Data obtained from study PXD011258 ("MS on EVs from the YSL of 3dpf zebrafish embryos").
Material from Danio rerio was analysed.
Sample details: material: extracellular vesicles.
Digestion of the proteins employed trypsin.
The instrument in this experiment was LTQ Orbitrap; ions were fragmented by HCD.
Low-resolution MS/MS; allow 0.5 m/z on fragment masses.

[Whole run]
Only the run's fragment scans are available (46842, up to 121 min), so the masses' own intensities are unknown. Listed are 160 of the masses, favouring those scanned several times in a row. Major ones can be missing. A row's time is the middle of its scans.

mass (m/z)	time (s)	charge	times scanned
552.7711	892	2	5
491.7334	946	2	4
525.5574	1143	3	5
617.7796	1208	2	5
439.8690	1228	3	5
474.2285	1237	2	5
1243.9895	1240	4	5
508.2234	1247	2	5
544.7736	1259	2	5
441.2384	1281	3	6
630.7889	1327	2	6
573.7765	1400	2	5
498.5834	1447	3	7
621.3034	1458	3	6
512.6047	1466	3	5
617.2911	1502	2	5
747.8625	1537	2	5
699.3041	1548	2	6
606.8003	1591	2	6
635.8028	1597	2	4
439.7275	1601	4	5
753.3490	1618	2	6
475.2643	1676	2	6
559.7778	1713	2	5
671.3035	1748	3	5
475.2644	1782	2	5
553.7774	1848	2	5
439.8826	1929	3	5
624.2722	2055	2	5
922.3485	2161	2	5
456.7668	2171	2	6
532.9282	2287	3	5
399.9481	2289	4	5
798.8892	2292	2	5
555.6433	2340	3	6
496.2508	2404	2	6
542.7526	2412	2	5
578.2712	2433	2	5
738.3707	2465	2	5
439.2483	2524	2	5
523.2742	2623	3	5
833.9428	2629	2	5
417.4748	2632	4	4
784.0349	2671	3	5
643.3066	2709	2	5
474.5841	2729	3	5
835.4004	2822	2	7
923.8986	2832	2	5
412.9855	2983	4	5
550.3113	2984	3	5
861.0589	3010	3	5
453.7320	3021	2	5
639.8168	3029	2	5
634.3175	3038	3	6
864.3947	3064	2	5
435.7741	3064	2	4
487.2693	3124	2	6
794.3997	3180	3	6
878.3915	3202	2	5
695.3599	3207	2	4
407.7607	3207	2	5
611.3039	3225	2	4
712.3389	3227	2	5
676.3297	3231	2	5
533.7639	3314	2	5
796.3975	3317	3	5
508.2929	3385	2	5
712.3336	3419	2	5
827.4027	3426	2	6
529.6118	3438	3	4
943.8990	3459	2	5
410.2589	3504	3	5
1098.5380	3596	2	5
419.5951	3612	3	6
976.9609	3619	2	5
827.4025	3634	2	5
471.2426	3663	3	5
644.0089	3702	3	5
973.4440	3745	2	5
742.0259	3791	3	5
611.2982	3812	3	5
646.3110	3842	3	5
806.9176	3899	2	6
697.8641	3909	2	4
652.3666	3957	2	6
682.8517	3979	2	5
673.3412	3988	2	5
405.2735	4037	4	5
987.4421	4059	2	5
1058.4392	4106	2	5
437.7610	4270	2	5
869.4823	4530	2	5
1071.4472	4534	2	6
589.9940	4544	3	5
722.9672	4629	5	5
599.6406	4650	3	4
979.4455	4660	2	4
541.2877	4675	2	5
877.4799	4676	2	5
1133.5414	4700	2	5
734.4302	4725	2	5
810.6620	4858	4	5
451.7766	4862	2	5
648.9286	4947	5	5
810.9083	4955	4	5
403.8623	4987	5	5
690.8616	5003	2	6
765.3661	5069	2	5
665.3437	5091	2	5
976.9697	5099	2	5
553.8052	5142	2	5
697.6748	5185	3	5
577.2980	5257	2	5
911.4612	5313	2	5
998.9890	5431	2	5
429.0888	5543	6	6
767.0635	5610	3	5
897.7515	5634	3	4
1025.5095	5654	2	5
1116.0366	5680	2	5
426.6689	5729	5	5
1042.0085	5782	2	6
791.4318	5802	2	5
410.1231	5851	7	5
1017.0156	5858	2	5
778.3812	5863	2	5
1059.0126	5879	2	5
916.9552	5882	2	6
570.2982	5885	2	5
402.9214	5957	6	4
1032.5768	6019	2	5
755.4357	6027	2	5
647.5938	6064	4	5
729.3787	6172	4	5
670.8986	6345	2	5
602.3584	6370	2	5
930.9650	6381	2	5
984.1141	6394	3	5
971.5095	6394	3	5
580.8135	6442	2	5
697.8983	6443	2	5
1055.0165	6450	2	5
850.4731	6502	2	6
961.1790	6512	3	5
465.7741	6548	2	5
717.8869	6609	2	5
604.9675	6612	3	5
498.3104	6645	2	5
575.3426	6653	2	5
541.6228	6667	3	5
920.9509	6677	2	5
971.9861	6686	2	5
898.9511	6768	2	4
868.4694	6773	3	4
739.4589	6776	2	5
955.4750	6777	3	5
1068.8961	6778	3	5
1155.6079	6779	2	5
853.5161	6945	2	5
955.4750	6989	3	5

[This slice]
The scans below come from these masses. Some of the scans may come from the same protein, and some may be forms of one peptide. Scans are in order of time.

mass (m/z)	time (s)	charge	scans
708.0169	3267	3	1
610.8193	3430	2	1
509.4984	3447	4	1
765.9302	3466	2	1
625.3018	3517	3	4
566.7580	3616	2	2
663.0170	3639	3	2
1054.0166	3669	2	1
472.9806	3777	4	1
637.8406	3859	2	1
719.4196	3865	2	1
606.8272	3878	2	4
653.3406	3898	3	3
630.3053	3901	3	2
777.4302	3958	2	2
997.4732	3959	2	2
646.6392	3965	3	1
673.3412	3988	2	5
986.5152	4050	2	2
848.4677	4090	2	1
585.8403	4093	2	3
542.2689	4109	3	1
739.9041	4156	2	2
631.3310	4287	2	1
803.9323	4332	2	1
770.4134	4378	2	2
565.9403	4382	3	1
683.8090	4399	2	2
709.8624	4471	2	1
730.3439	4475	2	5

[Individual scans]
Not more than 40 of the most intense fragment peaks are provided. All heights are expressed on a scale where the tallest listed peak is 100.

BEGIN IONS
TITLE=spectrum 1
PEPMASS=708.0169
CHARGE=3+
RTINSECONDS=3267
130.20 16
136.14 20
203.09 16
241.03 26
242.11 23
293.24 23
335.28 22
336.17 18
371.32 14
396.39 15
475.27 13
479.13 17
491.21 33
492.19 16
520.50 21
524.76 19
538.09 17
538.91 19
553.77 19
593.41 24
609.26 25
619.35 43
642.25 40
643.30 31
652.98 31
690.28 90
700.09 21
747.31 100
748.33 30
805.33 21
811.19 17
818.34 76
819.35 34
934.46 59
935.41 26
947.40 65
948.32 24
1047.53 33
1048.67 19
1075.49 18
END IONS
Assigned peaks: 491.21 y4 | 619.35 y5 +Q | 690.28 y6 +A | 747.31 y7 +G | 818.34 y8 +A | 947.40 y9 +E | 1075.49 y10 +Q | 538.09 y10^2 | 642.25 b5 | 805.33 b6 +Y | 934.46 b7 +E | 1047.53 b8 +L | 524.76 b8^2 | 652.98 b10^2 +QE | 136.14 imm(Y) | 748.33 y7 M+1 | 819.35 y8 M+1 | 935.41 b7 M+1 | 948.32 y9 M+1 | 1048.67 b8 M+1
Top candidate: [Carbamidomethyl]-KTQNIYELQEAGAQGVC[Carbamidomethyl]R (unlikely, 35%); K[Carbamidomethyl]TQNIYELQEAGAQGVC[Carbamidomethyl]R (unlikely, 35%)

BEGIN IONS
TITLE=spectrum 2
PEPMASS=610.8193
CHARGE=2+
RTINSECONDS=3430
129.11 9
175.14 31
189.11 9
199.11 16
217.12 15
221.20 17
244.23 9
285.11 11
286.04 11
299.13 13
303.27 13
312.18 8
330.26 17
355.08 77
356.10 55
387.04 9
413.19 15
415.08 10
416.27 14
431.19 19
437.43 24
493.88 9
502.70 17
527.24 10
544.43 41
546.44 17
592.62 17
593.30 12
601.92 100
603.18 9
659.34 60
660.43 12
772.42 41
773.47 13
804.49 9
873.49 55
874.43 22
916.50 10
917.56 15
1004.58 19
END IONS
Assigned peaks: 175.14 y1 +R | 303.27 y2 +K | 416.27 y3 +L | 544.43 y4 +Q | 659.34 y5 +D | 772.42 y6 +L | 387.04 y6^2 | 873.49 y7 +T | 437.43 y7^2 | 1004.58 y8 +M | 546.44 y9^2 +S | 217.12 b2 +ES | 199.11 b2-H2O | 431.19 b4-H2O | 189.11 a2 | 330.26 y5^2 or b3-H2O | 601.92 p-H2O^2 | 660.43 y5 M+1 | 773.47 y6 M+1 | 874.43 y7 M+1
Top candidate: ESMTLDQLKR (confident, 99%)

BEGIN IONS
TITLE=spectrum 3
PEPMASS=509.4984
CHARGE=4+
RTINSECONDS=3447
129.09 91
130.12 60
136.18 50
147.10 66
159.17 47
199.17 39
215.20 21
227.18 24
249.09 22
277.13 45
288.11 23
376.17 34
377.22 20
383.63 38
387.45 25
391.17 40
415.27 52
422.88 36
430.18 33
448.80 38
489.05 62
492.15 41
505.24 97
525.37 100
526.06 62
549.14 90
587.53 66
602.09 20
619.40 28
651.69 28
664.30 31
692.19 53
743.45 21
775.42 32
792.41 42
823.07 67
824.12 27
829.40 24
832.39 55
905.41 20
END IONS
Assigned peaks: 147.10 y1 +K | 391.17 y3 +PF | 692.19 y6 +DDA | 829.40 y7 +H | 415.27 y7^2 | 651.69 y11^2 | 277.13 b2 +[Delta:H(2)C(2)]-HL | 376.17 b3 +V | 619.40 b5 +EN | 489.05 b8^2 +NKD | 448.80 b11^3 +MVH | 525.37 b13^3 +DD | 823.07 b14^2 +A | 549.14 b14^3 | 129.09 y1-H2O | 249.09 a2
Top candidate: [Delta:H(2)C(2)]-HLVENNKDMVHDDAPFK (likely, 75%)

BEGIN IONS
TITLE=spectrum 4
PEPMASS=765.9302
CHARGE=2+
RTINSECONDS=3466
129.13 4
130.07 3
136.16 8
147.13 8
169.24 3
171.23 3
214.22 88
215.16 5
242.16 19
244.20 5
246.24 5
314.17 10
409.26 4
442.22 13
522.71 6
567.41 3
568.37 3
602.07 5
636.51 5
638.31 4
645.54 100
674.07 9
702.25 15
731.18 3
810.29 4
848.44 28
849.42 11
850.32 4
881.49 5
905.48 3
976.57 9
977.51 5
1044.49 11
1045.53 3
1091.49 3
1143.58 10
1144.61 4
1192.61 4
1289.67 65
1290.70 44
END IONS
Assigned peaks: 147.13 y1 +K | 246.24 y2 +V | 409.26 y3 +Y | 567.41 y5 +SA | 638.31 y6 +A | 848.44 y8 +PL | 976.57 y9 +K | 1091.49 y10 +D | 1192.61 y11 +T | 1289.67 y12 +P | 645.54 y12^2 | 702.25 y13^2 +L | 242.16 b2 +[Carbamidomethyl]-AL | 636.51 y12-H2O^2 | 214.22 a2 | 136.16 imm(Y) | 849.42 y8 M+1 | 977.51 y9 M+1 | 1290.70 y12 M+1
Top candidate: [Carbamidomethyl]-ALPTDKPLASAYVK (probable, 85%)

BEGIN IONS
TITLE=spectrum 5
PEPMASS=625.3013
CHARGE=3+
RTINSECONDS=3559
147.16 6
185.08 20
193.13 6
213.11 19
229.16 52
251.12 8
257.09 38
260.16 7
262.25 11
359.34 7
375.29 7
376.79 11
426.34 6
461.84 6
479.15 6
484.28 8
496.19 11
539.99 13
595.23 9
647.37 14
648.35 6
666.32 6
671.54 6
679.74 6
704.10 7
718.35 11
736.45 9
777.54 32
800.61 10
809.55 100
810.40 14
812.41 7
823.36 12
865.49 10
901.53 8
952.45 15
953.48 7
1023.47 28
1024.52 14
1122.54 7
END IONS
Assigned peaks: 147.16 y1 +K | 260.16 y2 +I | 484.28 y4 +SH | 647.37 y5 +Y | 718.35 y6 +A | 865.49 y7 +F | 952.45 y8 +S | 1023.47 y9 +A | 1122.54 y10 +V | 704.10 y12^2 +M[Oxidation]H | 809.55 y14^2 +PN | 539.99 y14^3 | 257.09 b2 +[Delta:H(2)C(2)]-TE | 376.79 b6^2 | 426.34 b7^2 +V | 461.84 b8^2 +A | 800.61 y14-H2O^2 | 496.19 b9-H2O^2 | 229.16 a2 | 823.36 a7 | 648.35 y5 M+1 | 953.48 y8 M+1 | 1024.52 y9 M+1
Top candidate: [Delta:H(2)C(2)]-TEPNM[Oxidation]HVASFAYSHIK (likely, 80%)

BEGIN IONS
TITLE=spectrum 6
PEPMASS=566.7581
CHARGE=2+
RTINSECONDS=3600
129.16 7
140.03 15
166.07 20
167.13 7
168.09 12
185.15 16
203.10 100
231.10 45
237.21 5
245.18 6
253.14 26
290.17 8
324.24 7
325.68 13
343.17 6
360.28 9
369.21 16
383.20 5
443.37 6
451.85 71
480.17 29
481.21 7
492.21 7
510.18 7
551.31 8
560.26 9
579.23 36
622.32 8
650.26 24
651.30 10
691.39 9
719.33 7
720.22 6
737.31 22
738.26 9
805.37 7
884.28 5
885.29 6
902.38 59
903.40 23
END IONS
Assigned peaks: 166.07 y1 +F | 253.14 y2 +S | 324.24 y3 +A | 560.26 y5 +HV | 691.39 y6 +M | 805.37 y7 +N | 902.38 y8 +P | 451.85 y8^2 | 231.10 b2 +TE | 884.28 y8-H2O | 203.10 a2 | 903.40 y8 M+1
Top candidate: TEPNMHVASF (confident, 99%)

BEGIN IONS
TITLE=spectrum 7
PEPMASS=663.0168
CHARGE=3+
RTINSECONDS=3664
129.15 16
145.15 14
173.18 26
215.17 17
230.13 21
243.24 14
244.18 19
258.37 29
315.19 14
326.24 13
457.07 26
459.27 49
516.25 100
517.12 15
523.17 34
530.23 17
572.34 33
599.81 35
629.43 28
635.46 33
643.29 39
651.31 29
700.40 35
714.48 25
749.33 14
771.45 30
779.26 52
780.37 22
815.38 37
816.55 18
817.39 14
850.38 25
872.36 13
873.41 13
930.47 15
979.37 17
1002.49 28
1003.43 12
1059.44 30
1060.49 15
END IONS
Assigned peaks: 459.27 y4 | 230.13 y4^2 | 572.34 y5 +L | 643.29 y6 +A | 714.48 y7 +A | 815.38 y8 +T | 173.18 b2 +AT | 930.47 b8 | 1059.44 b9 +E | 530.23 b9^2 | 129.15 y1-H2O | 145.15 a2 | 816.55 y8 M+1 | 1060.49 b9 M+1
Top candidate: ATNSEK[Carbamidomethyl]EIELTAALPSQK (unlikely, 25%); [Carbamidomethyl]-ATNSEKEIELTAALPSQK (unlikely, 15%)

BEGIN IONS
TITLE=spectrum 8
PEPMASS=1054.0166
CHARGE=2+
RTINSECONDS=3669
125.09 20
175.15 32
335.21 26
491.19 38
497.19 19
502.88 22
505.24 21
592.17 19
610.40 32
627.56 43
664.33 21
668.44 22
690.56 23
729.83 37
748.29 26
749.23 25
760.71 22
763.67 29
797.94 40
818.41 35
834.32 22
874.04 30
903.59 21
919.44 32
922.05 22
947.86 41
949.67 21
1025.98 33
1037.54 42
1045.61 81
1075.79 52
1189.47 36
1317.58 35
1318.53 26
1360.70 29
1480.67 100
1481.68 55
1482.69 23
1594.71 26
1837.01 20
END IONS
Assigned peaks: 175.15 y1 +R | 335.21 y2 +C[Carbamidomethyl] | 491.19 y4 +GV | 818.41 y8 | 1317.58 y12 | 1480.67 y13 +Y | 627.56 b5 | 919.44 b7 +YE | 1360.70 b11 | 497.19 b4-NH3 | 610.40 b5-NH3 | 1318.53 y12 M+1 | 1481.68 y13 M+1
Top candidate: [Acetyl]-KTQNIYELQEAGAQGVC[Carbamidomethyl]R (likely, 65%)

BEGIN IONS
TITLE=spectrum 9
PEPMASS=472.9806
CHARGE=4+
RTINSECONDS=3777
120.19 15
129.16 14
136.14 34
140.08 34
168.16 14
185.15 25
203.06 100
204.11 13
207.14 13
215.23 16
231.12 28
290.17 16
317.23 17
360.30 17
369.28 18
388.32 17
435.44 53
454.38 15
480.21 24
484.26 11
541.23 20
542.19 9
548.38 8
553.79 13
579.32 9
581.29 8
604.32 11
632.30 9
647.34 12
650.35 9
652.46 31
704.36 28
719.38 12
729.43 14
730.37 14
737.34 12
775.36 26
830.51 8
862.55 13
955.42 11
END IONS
Assigned peaks: no assignments
Top candidate: none found

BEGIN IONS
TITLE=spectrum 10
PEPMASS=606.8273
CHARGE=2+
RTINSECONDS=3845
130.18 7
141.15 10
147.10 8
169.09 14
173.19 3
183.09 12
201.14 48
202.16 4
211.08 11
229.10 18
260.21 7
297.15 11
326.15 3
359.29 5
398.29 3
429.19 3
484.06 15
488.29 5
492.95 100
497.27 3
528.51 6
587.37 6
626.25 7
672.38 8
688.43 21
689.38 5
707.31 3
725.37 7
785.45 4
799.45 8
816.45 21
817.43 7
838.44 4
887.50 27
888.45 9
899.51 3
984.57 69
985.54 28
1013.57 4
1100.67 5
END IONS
Assigned peaks: 147.10 y1 +K | 260.21 y2 +L | 359.29 y3 +V | 488.29 y4 +E | 587.37 y5 +V | 688.43 y6 +T | 816.45 y7 +Q | 887.50 y8 +A | 984.57 y9 +P | 492.95 y9^2 | 528.51 y10^2 +A | 229.10 b2 +[Acetyl]-DA | 326.15 b3 +P | 626.25 b6 +AQT | 725.37 b7 +V | 799.45 y7-NH3 | 484.06 y9-H2O^2 | 211.08 b2-H2O | 707.31 b7-H2O | 201.14 a2 | 497.27 a5 | 689.38 y6 M+1 | 817.43 y7 M+1 | 888.45 y8 M+1 | 985.54 y9 M+1
Top candidate: [Acetyl]-DAPAQTVEVLK (likely, 80%)

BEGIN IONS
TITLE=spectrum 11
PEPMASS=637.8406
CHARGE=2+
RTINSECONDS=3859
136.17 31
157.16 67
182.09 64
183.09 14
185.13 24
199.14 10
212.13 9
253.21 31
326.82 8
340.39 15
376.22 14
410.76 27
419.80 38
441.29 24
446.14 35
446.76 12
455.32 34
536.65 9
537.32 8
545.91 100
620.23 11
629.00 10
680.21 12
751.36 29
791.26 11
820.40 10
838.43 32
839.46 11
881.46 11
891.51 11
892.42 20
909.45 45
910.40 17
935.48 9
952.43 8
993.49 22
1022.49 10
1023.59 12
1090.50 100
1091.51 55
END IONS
Assigned peaks: 182.09 y1 +Y | 253.21 y2 +A | 892.42 y8 | 446.76 y8^2 | 993.49 y9 +T | 1090.50 y10 +P | 545.91 y10^2 | 185.13 b2 +AL | 751.36 b7 | 376.22 b7^2 | 935.48 b9 +LA | 1022.49 b10 +S | 157.16 a2 | 629.00 p-H2O^2 | 136.17 imm(Y) | 1091.51 y10 M+1
Top candidate: ALPTDRPLASAY (confident, 99%)

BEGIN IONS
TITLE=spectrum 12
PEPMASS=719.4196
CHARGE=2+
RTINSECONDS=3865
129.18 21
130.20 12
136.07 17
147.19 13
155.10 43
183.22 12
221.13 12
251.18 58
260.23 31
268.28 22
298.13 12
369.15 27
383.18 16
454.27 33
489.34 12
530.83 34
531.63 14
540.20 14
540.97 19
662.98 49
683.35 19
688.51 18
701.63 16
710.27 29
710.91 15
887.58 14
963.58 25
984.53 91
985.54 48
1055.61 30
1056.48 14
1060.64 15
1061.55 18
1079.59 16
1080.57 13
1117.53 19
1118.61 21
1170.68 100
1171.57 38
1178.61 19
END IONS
Assigned peaks: 147.19 y1 +K | 260.23 y2 +L | 688.51 y6 | 887.58 y8 +AQ | 984.53 y9 +P | 1055.61 y10 +A | 1170.68 y11 +D | 268.28 b2 +[Delta:H(2)C(2)]-IK | 383.18 b3 +D | 454.27 b4 +A | 1079.59 b10 | 1178.61 b11 +V | 129.18 y1-H2O | 251.18 b2-NH3 | 1061.55 b10-H2O | 710.27 p-H2O^2 | 985.54 y9 M+1 | 1056.48 y10 M+1 | 1080.57 b10 M+1 | 1171.57 y11 M+1
Top candidate: [Delta:H(2)C(2)]-IKDAPAQTVEVLK (likely, 80%)

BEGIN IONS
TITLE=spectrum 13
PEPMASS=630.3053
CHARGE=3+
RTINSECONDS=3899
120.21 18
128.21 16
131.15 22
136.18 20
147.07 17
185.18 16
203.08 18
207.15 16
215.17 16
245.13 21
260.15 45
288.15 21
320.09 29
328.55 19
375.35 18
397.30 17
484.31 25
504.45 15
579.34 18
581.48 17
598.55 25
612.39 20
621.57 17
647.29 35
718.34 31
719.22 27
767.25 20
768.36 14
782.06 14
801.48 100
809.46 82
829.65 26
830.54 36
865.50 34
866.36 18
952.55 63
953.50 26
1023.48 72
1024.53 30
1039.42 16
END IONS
Assigned peaks: 147.07 y1 +K | 260.15 y2 +I | 397.30 y3 +H | 484.31 y4 +S | 647.29 y5 +Y | 718.34 y6 +A | 865.50 y7 +F | 952.55 y8 +S | 1023.48 y9 +A | 801.48 y14^2 | 288.15 b2 +[Carbamidomethyl]-TE | 767.25 b6 | 120.21 imm(F) | 136.18 imm(Y) | 953.50 y8 M+1 | 1024.53 y9 M+1
Top candidate: [Carbamidomethyl]-TEPNMHVASFAYSHIK (likely, 65%); TE[Carbamidomethyl]PNMHVASFAYSHIK (unlikely, 5%)

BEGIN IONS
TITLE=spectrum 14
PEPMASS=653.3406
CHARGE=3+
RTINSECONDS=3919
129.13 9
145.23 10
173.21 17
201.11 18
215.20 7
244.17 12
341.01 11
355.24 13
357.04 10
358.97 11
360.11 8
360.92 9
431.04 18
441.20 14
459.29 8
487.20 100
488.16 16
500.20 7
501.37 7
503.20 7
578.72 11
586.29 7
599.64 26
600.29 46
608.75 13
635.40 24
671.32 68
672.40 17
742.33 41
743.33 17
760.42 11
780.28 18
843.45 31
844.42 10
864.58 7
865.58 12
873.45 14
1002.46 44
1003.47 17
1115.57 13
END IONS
Assigned peaks: 487.20 y4 | 244.17 y4^2 | 600.29 y5 +L | 671.32 y6 +A | 742.33 y7 +A | 843.45 y8 +T | 173.21 b2 +AT | 503.20 b5 +NSE | 760.42 b7 +KE | 873.45 b8 +I | 1002.46 b9 +E | 1115.57 b10 +L | 608.75 b11^2 +T | 129.13 y1-H2O | 357.04 b4-NH3 | 635.40 b12-H2O^2 | 599.64 y11^2 or b11-H2O^2 | 488.16 y4 M+1 | 672.40 y6 M+1 | 844.42 y8 M+1 | 1003.47 b9 M+1
Top candidate: ATNSEKEIELTAALPS[Formyl]QK (likely, 80%); ATNSEKEIELTAALPSQR (unlikely, 5%)

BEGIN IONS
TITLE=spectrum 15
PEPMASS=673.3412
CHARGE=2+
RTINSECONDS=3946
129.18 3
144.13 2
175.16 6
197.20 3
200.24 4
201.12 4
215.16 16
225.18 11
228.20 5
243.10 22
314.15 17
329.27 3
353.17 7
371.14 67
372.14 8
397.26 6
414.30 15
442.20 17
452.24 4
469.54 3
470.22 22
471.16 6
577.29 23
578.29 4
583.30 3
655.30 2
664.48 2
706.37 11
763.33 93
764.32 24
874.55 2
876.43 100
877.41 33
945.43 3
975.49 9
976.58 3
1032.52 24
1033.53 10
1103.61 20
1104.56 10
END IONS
Assigned peaks: 175.16 y1 +R | 414.30 y4 +PAA | 577.29 y5 +Y | 706.37 y6 +E | 763.33 y7 +G | 876.43 y8 +L | 975.49 y9 +V | 1032.52 y10 +G | 1103.61 y11 +A | 243.10 b2 +[Acetyl]-AE | 314.15 b3 +A | 371.14 b4 +G | 470.22 b5 +V | 583.30 b6 +L | 228.20 y2-H2O | 397.26 y4-NH3 | 225.18 b2-H2O | 353.17 b4-H2O | 452.24 b5-H2O | 215.16 a2 | 442.20 a5 | 664.48 p-H2O^2 | 372.14 b4 M+1 | 471.16 b5 M+1 | 578.29 y5 M+1 | 764.32 y7 M+1 | 877.41 y8 M+1 | 976.58 y9 M+1 | 1033.53 y10 M+1 | 1104.56 y11 M+1
Top candidate: [Acetyl]-AEAGVLGEYPAAR (likely, 80%)

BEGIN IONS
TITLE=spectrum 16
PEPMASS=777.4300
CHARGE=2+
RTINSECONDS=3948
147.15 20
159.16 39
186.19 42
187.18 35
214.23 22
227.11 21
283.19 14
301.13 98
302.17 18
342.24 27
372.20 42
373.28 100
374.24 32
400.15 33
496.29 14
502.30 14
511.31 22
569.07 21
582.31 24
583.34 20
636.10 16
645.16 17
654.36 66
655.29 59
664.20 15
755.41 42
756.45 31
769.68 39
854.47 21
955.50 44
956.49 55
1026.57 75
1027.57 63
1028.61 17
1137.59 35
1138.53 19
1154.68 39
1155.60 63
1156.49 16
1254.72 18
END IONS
Assigned peaks: 147.15 y1 +K | 373.28 y3 +PE | 654.36 y6 +PAL | 755.41 y7 +T | 854.47 y8 +V | 955.50 y9 +T | 1026.57 y10 +A | 1154.68 y11 +Q | 301.13 b3 +SVN | 400.15 b4 +V | 283.19 b3-H2O | 511.31 b5-NH3 | 582.31 b6-NH3 | 159.16 a2 | 372.20 a4 | 374.24 y3 M+1
Top candidate: SVNVQATVTPALPEK (confident, 99%)

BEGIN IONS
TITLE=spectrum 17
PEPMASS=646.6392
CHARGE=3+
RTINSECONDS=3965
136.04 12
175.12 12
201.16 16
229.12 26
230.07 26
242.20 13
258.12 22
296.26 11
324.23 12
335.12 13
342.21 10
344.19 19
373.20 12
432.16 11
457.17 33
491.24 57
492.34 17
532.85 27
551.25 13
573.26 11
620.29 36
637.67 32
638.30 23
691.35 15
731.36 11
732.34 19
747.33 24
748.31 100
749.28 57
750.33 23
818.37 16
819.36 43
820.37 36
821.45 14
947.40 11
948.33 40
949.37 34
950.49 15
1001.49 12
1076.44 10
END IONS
Assigned peaks: 175.12 y1 +R | 335.12 y2 +C[Carbamidomethyl] | 491.24 y4 +GV | 691.35 y6 +AQ[Deamidated] | 748.31 y7 +G | 819.36 y8 +A | 948.33 y9 +E | 1076.44 y10 +Q | 344.19 b3 +TQN | 457.17 b4 +I | 229.12 b4^2 | 731.36 b6-H2O | 551.25 b9-H2O^2 | 620.29 y5 or b5 | 732.34 b6-NH3 or y13-H2O^2 | 136.04 imm(Y) | 492.34 y4 M+1
Top candidate: TQNIYELQEAGAQ[Deamidated]GVC[Carbamidomethyl]R (confident, 98%)

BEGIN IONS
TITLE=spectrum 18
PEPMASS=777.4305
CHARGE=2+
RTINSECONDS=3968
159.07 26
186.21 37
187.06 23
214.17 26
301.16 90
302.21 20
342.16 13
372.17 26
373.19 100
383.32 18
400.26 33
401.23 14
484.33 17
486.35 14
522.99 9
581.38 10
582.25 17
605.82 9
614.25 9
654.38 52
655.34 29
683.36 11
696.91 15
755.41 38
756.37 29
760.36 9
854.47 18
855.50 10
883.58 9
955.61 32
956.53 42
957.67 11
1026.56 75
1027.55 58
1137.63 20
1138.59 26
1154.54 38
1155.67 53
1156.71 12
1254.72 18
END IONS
Same precursor as scan 16 and at about the same time. Recurring here: scan 16's b4, y3, y6, y7, y8, y9, y10 and y11.
Assigned peaks: 373.19 y3 +PEK | 486.35 y4 +L | 654.38 y6 +PA | 755.41 y7 +T | 854.47 y8 +V | 955.61 y9 +T | 1026.56 y10 +A | 1154.54 y11 +Q | 187.06 b2 +SV | 301.16 b3 +N | 400.26 b4 +V | 1137.63 y11-NH3 | 383.32 b4-NH3 | 581.38 b6-H2O | 582.25 b6-NH3 | 683.36 b7-NH3 | 159.07 a2 | 372.17 a4 | 655.34 y6 M+1 | 855.50 y8 M+1 | 1027.55 y10 M+1
Top candidate: SVNVQATVTPALPEK (confident, 99%)

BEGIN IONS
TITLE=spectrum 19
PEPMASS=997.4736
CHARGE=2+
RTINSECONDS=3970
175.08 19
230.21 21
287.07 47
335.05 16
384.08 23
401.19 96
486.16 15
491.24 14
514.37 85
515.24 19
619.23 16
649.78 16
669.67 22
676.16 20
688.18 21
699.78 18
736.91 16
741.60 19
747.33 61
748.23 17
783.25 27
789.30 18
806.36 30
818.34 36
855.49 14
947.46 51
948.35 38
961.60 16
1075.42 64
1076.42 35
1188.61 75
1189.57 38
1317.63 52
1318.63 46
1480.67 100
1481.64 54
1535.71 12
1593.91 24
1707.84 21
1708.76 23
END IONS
Assigned peaks: 175.08 y1 +R | 335.05 y2 +C[Carbamidomethyl] | 491.24 y4 +GV | 619.23 y5 +Q | 747.33 y7 +GA | 818.34 y8 +A | 947.46 y9 +E | 1075.42 y10 +Q | 1188.61 y11 +L | 1317.63 y12 +E | 1480.67 y13 +Y | 1593.91 y14 +I | 1707.84 y15 +N | 287.07 b2 +[Carbamidomethyl]-TQ | 401.19 b3 +N | 514.37 b4 +I | 806.36 b6 +YE | 384.08 b3-NH3 | 789.30 b6-NH3 | 486.16 a4 | 515.24 b4 M+1 | 748.23 y7 M+1 | 948.35 y9 M+1 | 1076.42 y10 M+1 | 1189.57 y11 M+1 | 1318.63 y12 M+1 | 1481.64 y13 M+1 | 1708.76 y15 M+1
Top candidate: [Carbamidomethyl]-TQNIYELQEAGAQGVC[Carbamidomethyl]R (possible, 45%)

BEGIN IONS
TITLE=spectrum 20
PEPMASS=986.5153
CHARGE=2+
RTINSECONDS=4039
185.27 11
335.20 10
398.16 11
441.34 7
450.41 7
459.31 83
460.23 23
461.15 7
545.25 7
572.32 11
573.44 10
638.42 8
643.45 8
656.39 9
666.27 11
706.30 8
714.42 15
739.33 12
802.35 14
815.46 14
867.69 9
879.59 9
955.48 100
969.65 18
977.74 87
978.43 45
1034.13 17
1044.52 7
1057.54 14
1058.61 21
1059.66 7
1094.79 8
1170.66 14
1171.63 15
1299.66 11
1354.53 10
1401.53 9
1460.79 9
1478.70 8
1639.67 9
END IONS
Assigned peaks: 459.31 y4 | 572.32 y5 +L | 643.45 y6 +A | 714.42 y7 +A | 815.46 y8 +T | 1057.54 y10 +EL | 1170.66 y11 +I | 1299.66 y12 +E | 879.59 y16^2 | 545.25 b5 | 802.35 b7 +KE | 1044.52 b9 +IE | 441.34 y4-H2O | 398.16 b4-H2O | 656.39 b6-NH3 or b12-H2O^2 | 977.74 p-H2O^2 | 978.43 p-NH3^2 | 460.23 y4 M+1
Top candidate: [Acetyl]-ATNSEKEIELTAALPSQK (probable, 85%)

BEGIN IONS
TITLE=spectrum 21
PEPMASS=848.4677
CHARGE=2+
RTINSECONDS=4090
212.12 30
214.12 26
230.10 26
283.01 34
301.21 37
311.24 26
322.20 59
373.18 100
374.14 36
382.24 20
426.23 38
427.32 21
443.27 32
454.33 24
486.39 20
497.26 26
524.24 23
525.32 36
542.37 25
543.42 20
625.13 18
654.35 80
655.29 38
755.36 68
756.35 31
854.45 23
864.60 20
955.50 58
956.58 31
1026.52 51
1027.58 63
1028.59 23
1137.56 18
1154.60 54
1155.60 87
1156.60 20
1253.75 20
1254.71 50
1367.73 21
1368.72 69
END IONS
Relative to scan 18, this peptide measures about 142.07 Da heavier. Shared peaks include that scan's y3, y4, y6, y7, y8, y9, y10 and y11. Moved by the same mass: that scan's b3 to 443.27 (b5 here), b4 to 542.37 (b6 here).
Assigned peaks: 373.18 y3 +PEK | 486.39 y4 +L | 654.35 y6 +PA | 755.36 y7 +T | 854.45 y8 +V | 955.50 y9 +T | 1026.52 y10 +A | 1154.60 y11 +Q | 1253.75 y12 +V | 1367.73 y13 +N | 230.10 b3 +AAS | 443.27 b5 +VN | 542.37 b6 +V | 1137.56 y11-NH3 | 212.12 b3-H2O | 311.24 b4-H2O | 426.23 b5-NH3 | 524.24 b6-H2O | 525.32 b6-NH3 | 374.14 y3 M+1 | 655.29 y6 M+1 | 756.35 y7 M+1 | 956.58 y9 M+1
Top candidate: AASVNVQATVTPALPEK (confident, 99%)

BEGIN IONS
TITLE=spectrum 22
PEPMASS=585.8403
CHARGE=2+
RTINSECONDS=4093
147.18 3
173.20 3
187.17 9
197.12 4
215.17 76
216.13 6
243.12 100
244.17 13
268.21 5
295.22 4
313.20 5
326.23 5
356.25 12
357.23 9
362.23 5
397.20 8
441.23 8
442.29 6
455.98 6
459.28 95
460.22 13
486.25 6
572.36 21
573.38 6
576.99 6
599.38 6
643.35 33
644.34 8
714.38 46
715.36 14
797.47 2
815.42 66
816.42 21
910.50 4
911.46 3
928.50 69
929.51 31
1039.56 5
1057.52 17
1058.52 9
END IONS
Compared with scan 20, this peptide measures about 801.35 Da lighter. The peaks in common include scan 20's y4, y5, y6, y7, y8 and y10. Shifted by that mass: that scan's b9 to 243.12 (b2 here).
Assigned peaks: 147.18 y1 +K | 362.23 y3 +SQ | 459.28 y4 +P | 572.36 y5 +L | 643.35 y6 +A | 714.38 y7 +A | 815.42 y8 +T | 928.50 y9 +L | 1057.52 y10 +E | 243.12 b2 +IE | 356.25 b3 +L | 599.38 b6 +TAA | 441.23 y4-H2O | 313.20 y6-H2O^2 | 797.47 y8-H2O | 910.50 y9-H2O | 1039.56 y10-H2O | 215.17 a2 | 576.99 p-H2O^2 | 460.22 y4 M+1 | 573.38 y5 M+1 | 644.34 y6 M+1 | 715.36 y7 M+1 | 816.42 y8 M+1 | 929.51 y9 M+1 | 1058.52 y10 M+1
Top candidate: IELTAALPSQK (confident, 99%)

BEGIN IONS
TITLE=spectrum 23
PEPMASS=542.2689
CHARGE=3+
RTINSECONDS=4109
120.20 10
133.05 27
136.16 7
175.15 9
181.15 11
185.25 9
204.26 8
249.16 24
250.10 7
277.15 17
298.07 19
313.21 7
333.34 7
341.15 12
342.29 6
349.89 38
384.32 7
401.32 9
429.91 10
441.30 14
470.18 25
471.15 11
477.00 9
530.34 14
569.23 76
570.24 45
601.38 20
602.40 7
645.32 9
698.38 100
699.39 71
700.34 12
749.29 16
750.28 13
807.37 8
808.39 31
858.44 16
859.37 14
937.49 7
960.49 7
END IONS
Assigned peaks: 175.15 y1 +R | 401.32 y3 +LL | 530.34 y4 +E | 601.38 y5 +A | 698.38 y6 +P | 349.89 y6^2 | 858.44 y7 +C[Carbamidomethyl] | 429.91 y7^2 | 298.07 b2 +HC[Carbamidomethyl] | 470.18 b4 +TA | 569.23 b5 +V | 749.29 b7-H2O | 602.40 y5 M+1
Top candidate: HC[Carbamidomethyl]TAVPTC[Carbamidomethyl]PAELLR (confident, 99%)

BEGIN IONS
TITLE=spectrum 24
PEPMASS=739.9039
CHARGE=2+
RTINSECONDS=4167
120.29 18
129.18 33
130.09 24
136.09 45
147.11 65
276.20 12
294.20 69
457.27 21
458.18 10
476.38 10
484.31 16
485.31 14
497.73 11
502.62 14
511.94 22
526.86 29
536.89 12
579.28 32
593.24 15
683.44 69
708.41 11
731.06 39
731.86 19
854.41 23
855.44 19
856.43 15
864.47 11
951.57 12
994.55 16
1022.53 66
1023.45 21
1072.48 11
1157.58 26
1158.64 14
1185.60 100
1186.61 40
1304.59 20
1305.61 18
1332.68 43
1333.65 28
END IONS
Assigned peaks: 147.11 y1 +K | 294.20 y2 +F | 457.27 y3 +Y | 526.86 y9^2 | 683.44 y12^2 +PTD | 864.47 b8 | 951.57 b9 +S | 476.38 b9^2 | 1022.53 b10 +A | 511.94 b10^2 | 1185.60 b11 +Y | 1332.68 b12 +F | 129.18 y1-H2O | 276.20 y2-H2O | 994.55 a10 | 1157.58 a11 | 731.06 p-H2O^2 | 136.09 imm(Y) | 1023.45 b10 M+1 | 1186.61 b11 M+1 | 1333.65 b12 M+1
Top candidate: LPTDRPLASAYFK (confident, 99%)

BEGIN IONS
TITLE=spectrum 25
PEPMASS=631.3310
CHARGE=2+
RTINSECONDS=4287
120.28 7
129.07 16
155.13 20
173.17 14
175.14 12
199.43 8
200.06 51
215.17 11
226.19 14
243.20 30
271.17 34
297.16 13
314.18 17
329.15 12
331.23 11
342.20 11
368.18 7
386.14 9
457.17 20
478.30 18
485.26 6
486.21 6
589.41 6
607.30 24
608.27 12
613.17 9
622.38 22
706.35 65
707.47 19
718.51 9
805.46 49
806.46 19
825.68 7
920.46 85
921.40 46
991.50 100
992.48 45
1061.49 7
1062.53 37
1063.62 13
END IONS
Assigned peaks: 175.14 y1 +R | 331.23 y3 +GV | 478.30 y4 +F | 607.30 y5 +E | 706.35 y6 +V | 805.46 y7 +V | 920.46 y8 +D | 991.50 y9 +A | 1062.53 y10 +A | 129.07 b2 +AG | 200.06 b3 +A | 271.17 b4 +A | 342.20 b5 +A | 457.17 b6 +D | 589.41 y5-H2O | 243.20 a4 | 314.18 a5 or y3-NH3 | 622.38 p-H2O^2 | 608.27 y5 M+1 | 707.47 y6 M+1 | 806.46 y7 M+1 | 921.40 y8 M+1 | 992.48 y9 M+1 | 1063.62 y10 M+1
Top candidate: AGAAADVVEFGVR (confident, 99%)

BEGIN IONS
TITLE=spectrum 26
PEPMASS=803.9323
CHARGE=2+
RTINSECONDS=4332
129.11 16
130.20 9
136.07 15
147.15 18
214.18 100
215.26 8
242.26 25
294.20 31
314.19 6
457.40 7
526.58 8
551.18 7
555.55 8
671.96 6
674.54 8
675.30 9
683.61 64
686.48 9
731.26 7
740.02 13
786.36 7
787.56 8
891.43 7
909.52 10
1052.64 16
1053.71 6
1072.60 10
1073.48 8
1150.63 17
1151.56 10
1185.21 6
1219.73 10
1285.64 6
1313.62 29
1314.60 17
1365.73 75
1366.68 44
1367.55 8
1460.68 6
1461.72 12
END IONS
Compared with scan 24, this peptide measures about 128.06 Da heavier. The peaks in common include that scan's y1, y2, y3 and y12^2. Moved by the same mass: scan 24's b10 to 1150.63 (b11 here), b11 to 1313.62 (b12 here).
Assigned peaks: 147.15 y1 +K | 294.20 y2 +F | 457.40 y3 +Y | 686.48 y6 +ASA | 1052.64 y9 +RPL | 1365.73 y12 +PTD | 683.61 y12^2 | 740.02 y13^2 +L | 129.11 b1 +[Carbamidomethyl]-A | 242.26 b2 +L | 1150.63 b11 | 1313.62 b12 +Y | 674.54 y12-H2O^2 | 1461.72 y13-NH3 | 214.18 a2 | 1285.64 a12 | 136.07 imm(Y) | 1053.71 y9 M+1 | 1151.56 b11 M+1 | 1314.60 b12 M+1 | 1366.68 y12 M+1
Top candidate: [Carbamidomethyl]-ALPTDRPLASAYFK (probable, 85%)

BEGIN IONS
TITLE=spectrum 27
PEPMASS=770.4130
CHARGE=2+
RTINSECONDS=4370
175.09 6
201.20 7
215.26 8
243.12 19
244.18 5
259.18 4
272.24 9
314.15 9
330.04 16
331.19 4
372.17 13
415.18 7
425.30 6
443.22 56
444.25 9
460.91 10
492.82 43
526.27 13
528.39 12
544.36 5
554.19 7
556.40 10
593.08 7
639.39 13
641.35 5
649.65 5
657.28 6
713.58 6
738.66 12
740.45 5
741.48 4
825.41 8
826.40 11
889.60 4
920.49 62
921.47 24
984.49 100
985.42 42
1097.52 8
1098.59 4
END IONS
Assigned peaks: 175.09 y1 +R | 272.24 y2 +P | 554.19 y5 +GPK | 641.35 y6 +S | 740.45 y7 +V | 984.49 y9 +PM[Oxidation] | 492.82 y9^2 | 1097.52 y10 +I | 649.65 y12^2 +EA | 243.12 b2 +IE | 372.17 b3 +E | 443.22 b4 +A | 556.40 b5 +I | 425.30 b4-H2O | 215.26 a2 | 415.18 a4 | 528.39 a5 | 444.25 b4 M+1 | 985.42 y9 M+1 | 1098.59 y10 M+1
Top candidate: IEEAIPM[Oxidation]VSGPKPR (confident, 98%)

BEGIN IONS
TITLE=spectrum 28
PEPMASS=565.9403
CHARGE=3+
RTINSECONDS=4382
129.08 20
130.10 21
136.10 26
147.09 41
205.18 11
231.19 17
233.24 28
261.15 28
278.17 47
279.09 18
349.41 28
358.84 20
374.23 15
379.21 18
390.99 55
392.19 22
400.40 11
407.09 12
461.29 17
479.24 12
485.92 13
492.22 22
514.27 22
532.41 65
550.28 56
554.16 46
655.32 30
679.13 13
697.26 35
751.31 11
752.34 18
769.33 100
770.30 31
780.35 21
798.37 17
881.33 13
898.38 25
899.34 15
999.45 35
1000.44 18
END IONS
Assigned peaks: 147.09 y1 +K | 278.17 y2 +M | 554.16 y4 +YL | 655.32 y5 +T | 769.33 y6 +N | 898.38 y7 +E | 999.45 y8 +T | 479.24 b4 | 550.28 b5 +A | 697.26 b6 +M[Oxidation] | 349.41 b6^2 | 798.37 b7 +T | 129.08 y1-H2O | 130.10 y1-NH3 | 751.31 y6-H2O | 752.34 y6-NH3 | 881.33 y7-NH3 | 461.29 b4-H2O | 780.35 b7-H2O | 261.15 b2-H2O or y2-NH3 | 374.23 b3-H2O or y3-NH3 | 136.10 imm(Y) | 770.30 y6 M+1 | 899.34 y7 M+1 | 1000.44 y8 M+1
Top candidate: [Acetyl]-VHLSAM[Oxidation]TENTYLMK (probable, 85%)

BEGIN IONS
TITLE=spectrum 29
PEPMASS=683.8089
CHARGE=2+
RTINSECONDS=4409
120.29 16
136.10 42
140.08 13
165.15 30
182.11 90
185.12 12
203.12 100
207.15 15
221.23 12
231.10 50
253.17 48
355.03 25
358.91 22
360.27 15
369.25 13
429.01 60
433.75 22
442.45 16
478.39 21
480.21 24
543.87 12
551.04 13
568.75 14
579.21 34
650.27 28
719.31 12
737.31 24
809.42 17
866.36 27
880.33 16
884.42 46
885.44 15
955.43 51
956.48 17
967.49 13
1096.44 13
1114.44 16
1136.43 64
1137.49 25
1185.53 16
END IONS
Compared with scan 6, this peptide measures about 234.10 Da heavier. Recurring here: scan 6's b2. Moved by the same mass, divided by the ion's charge: scan 6's y8 to 1136.43 (y10 here), y8^2 to 568.75 (y10^2 here).
Assigned peaks: 182.11 y1 +Y | 253.17 y2 +A | 1136.43 y10 | 568.75 y10^2 | 231.10 b2 +TE | 809.42 b7 | 880.33 b8 +A | 967.49 b9 +S | 1114.44 b10 +F | 1185.53 b11 +A | 1096.44 b10-H2O | 203.12 a2 | 120.29 imm(F) | 136.10 imm(Y) | 1137.49 y10 M+1
Top candidate: TEPNMHVASFAY (confident, 99%)

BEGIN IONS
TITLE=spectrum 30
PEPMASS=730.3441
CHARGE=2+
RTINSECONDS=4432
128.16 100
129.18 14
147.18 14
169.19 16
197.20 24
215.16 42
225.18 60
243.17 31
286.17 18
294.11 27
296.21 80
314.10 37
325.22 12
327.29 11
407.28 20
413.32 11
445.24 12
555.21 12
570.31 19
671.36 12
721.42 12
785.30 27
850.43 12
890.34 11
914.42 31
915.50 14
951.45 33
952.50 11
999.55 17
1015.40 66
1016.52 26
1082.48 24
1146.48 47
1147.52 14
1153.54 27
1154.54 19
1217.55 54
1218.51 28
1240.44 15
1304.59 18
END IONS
Against scan 28, the neutral mass is about 236.13 Da lighter. Shared peaks include scan 28's y1. Shifted by that mass: that scan's b4 to 243.17 (b2 here), b5 to 314.10 (b3 here).
Assigned peaks: 147.18 y1 +K | 294.11 y2 +M[Oxidation] | 407.28 y3 +L | 570.31 y4 +Y | 671.36 y5 +T | 785.30 y6 +N | 914.42 y7 +E | 1015.40 y8 +T | 1146.48 y9 +M | 1217.55 y10 +A | 1304.59 y11 +S | 243.17 b2 +[Acetyl]-LS | 314.10 b3 +A | 445.24 b4 +M | 890.34 b8 | 225.18 b2-H2O | 296.21 b3-H2O | 128.16 a1 | 215.16 a2 | 286.17 a3 | 721.42 p-H2O^2 | 915.50 y7 M+1 | 1016.52 y8 M+1 | 1147.52 y9 M+1 | 1218.51 y10 M+1
Top candidate: [Acetyl]-LSAMTENTYLM[Oxidation]K (probable, 85%)

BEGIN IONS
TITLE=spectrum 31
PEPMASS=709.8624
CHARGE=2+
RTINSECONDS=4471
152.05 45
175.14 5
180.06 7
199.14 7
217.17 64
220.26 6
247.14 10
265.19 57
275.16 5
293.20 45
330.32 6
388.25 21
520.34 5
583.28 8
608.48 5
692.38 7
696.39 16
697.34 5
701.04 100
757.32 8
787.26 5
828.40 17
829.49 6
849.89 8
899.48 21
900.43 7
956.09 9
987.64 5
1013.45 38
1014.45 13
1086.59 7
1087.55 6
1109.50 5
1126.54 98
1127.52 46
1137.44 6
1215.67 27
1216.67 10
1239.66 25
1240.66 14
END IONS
Assigned peaks: 175.14 y1 +R | 757.32 y6 | 828.40 y7 +A | 899.48 y8 +A | 1013.45 y9 +N | 1126.54 y10 +L | 1239.66 y11 +I | 180.06 b1 +[Acetyl]-H | 293.20 b2 +I | 520.34 b4 +LN | 1109.50 y10-NH3 | 275.16 b2-H2O | 388.25 b3-H2O | 152.05 a1 | 265.19 a2 | 701.04 p-H2O^2 | 829.49 y7 M+1 | 900.43 y8 M+1 | 1014.45 y9 M+1 | 1127.52 y10 M+1 | 1240.66 y11 M+1
Top candidate: [Acetyl]-HILNAAYNTGFR (likely, 70%)

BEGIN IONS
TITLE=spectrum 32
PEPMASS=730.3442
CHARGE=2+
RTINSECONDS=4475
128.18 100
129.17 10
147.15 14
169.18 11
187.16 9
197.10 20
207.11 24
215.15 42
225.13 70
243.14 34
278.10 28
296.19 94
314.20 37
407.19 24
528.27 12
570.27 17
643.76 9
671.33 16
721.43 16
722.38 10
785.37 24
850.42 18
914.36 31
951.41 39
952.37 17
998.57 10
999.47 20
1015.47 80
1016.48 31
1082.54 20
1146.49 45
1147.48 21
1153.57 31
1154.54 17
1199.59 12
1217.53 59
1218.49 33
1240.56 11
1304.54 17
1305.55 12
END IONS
Same precursor as scan 30. Recurring here: scan 30's y4, y5, y6, y7, y8, y9, y10 and y11.
Assigned peaks: 147.15 y1 +K | 407.19 y3 +LM[Oxidation] | 570.27 y4 +Y | 671.33 y5 +T | 785.37 y6 +N | 914.36 y7 +E | 1015.47 y8 +T | 1146.49 y9 +M | 1217.53 y10 +A | 1304.54 y11 +S | 243.14 b2 +[Acetyl]-LS | 314.20 b3 +A | 1199.59 y10-H2O | 643.76 y11-H2O^2 | 225.13 b2-H2O | 296.19 b3-H2O | 528.27 b5-H2O | 128.18 a1 | 215.15 a2 | 721.43 p-H2O^2 | 1016.48 y8 M+1 | 1147.48 y9 M+1 | 1218.49 y10 M+1 | 1305.55 y11 M+1
Top candidate: [Acetyl]-LSAMTENTYLM[Oxidation]K (likely, 80%)

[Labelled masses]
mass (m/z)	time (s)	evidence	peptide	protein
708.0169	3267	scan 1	[Carbamidomethyl]-KTQNIYELQEAGAQGVC[Carbamidomethyl]R (only a guess)	a variant or close relative of vtg1, if the peptide is right
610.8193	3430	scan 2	ESMTLDQLKR	a variant or close relative of vtg1
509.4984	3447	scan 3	[Delta:H(2)C(2)]-HLVENNKDMVHDDAPFK (uncertain)	a variant or close relative of vtg1, if the peptide is right
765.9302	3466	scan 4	[Carbamidomethyl]-ALPTDKPLASAYVK	a variant or close relative of vtg1
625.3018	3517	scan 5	[Delta:H(2)C(2)]-TEPNM[Oxidation]HVASFAYSHIK (uncertain)	a variant or close relative of vtg1, if the peptide is right
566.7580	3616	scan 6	TEPNMHVASF	a variant or close relative of vtg1
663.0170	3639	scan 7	ATNSEK[Carbamidomethyl]EIELTAALPSQK (only a guess)	a variant or close relative of vtg1, if the peptide is right
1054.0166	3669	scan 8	[Acetyl]-KTQNIYELQEAGAQGVC[Carbamidomethyl]R (uncertain)	a variant or close relative of vtg1, if the peptide is right
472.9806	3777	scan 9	unknown	-
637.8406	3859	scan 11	ALPTDRPLASAY	a variant or close relative of vtg1
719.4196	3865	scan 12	[Delta:H(2)C(2)]-IKDAPAQTVEVLK (uncertain)	a variant or close relative of vtg1, if the peptide is right
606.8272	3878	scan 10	[Acetyl]-DAPAQTVEVLK (uncertain)	a variant or close relative of vtg1, if the peptide is right
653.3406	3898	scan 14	ATNSEKEIELTAALPS[Formyl]QK (uncertain)	a variant or close relative of vtg1, if the peptide is right
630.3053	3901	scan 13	[Carbamidomethyl]-TEPNMHVASFAYSHIK (uncertain)	a variant or close relative of vtg1, if the peptide is right
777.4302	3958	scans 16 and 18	SVNVQATVTPALPEK	a variant or close relative of vtg1
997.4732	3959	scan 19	[Carbamidomethyl]-TQNIYELQEAGAQGVC[Carbamidomethyl]R (only a guess)	a variant or close relative of vtg1, if the peptide is right
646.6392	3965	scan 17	TQNIYELQEAGAQ[Deamidated]GVC[Carbamidomethyl]R	a variant or close relative of vtg1
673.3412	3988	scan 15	[Acetyl]-AEAGVLGEYPAAR (uncertain)	a variant or close relative of vtg1, if the peptide is right
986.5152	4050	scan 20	[Acetyl]-ATNSEKEIELTAALPSQK	a variant or close relative of vtg1
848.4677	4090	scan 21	AASVNVQATVTPALPEK	a variant or close relative of vtg1
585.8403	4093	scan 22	IELTAALPSQK	a variant or close relative of vtg1
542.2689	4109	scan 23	HC[Carbamidomethyl]TAVPTC[Carbamidomethyl]PAELLR	a variant or close relative of vtg1
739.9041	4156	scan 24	LPTDRPLASAYFK	a variant or close relative of vtg1
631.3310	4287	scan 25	AGAAADVVEFGVR	a variant or close relative of vtg1
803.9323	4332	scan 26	[Carbamidomethyl]-ALPTDRPLASAYFK	a variant or close relative of vtg1
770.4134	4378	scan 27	IEEAIPM[Oxidation]VSGPKPR	a variant or close relative of vtg1
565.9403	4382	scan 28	[Acetyl]-VHLSAM[Oxidation]TENTYLMK	a variant or close relative of vtg1
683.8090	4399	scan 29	TEPNMHVASFAY	a variant or close relative of vtg1
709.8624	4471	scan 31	[Acetyl]-HILNAAYNTGFR (uncertain)	a variant or close relative of vtg1, if the peptide is right
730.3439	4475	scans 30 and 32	[Acetyl]-LSAMTENTYLM[Oxidation]K	a variant or close relative of vtg1

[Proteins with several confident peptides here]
- Scans 2, 4, 6, 11, 16, 17, 18, 20, 21, 22, 23, 24, 25, 26, 27, 28, 29 and 30: 17 peptides of Vitellogenin 1 (vtg1, Q1LWN2) or of its close relatives. Scans 1, 3, 5, 7, 8, 10, 12, 13, 14, 15, 19, 31 and 32 may belong here too.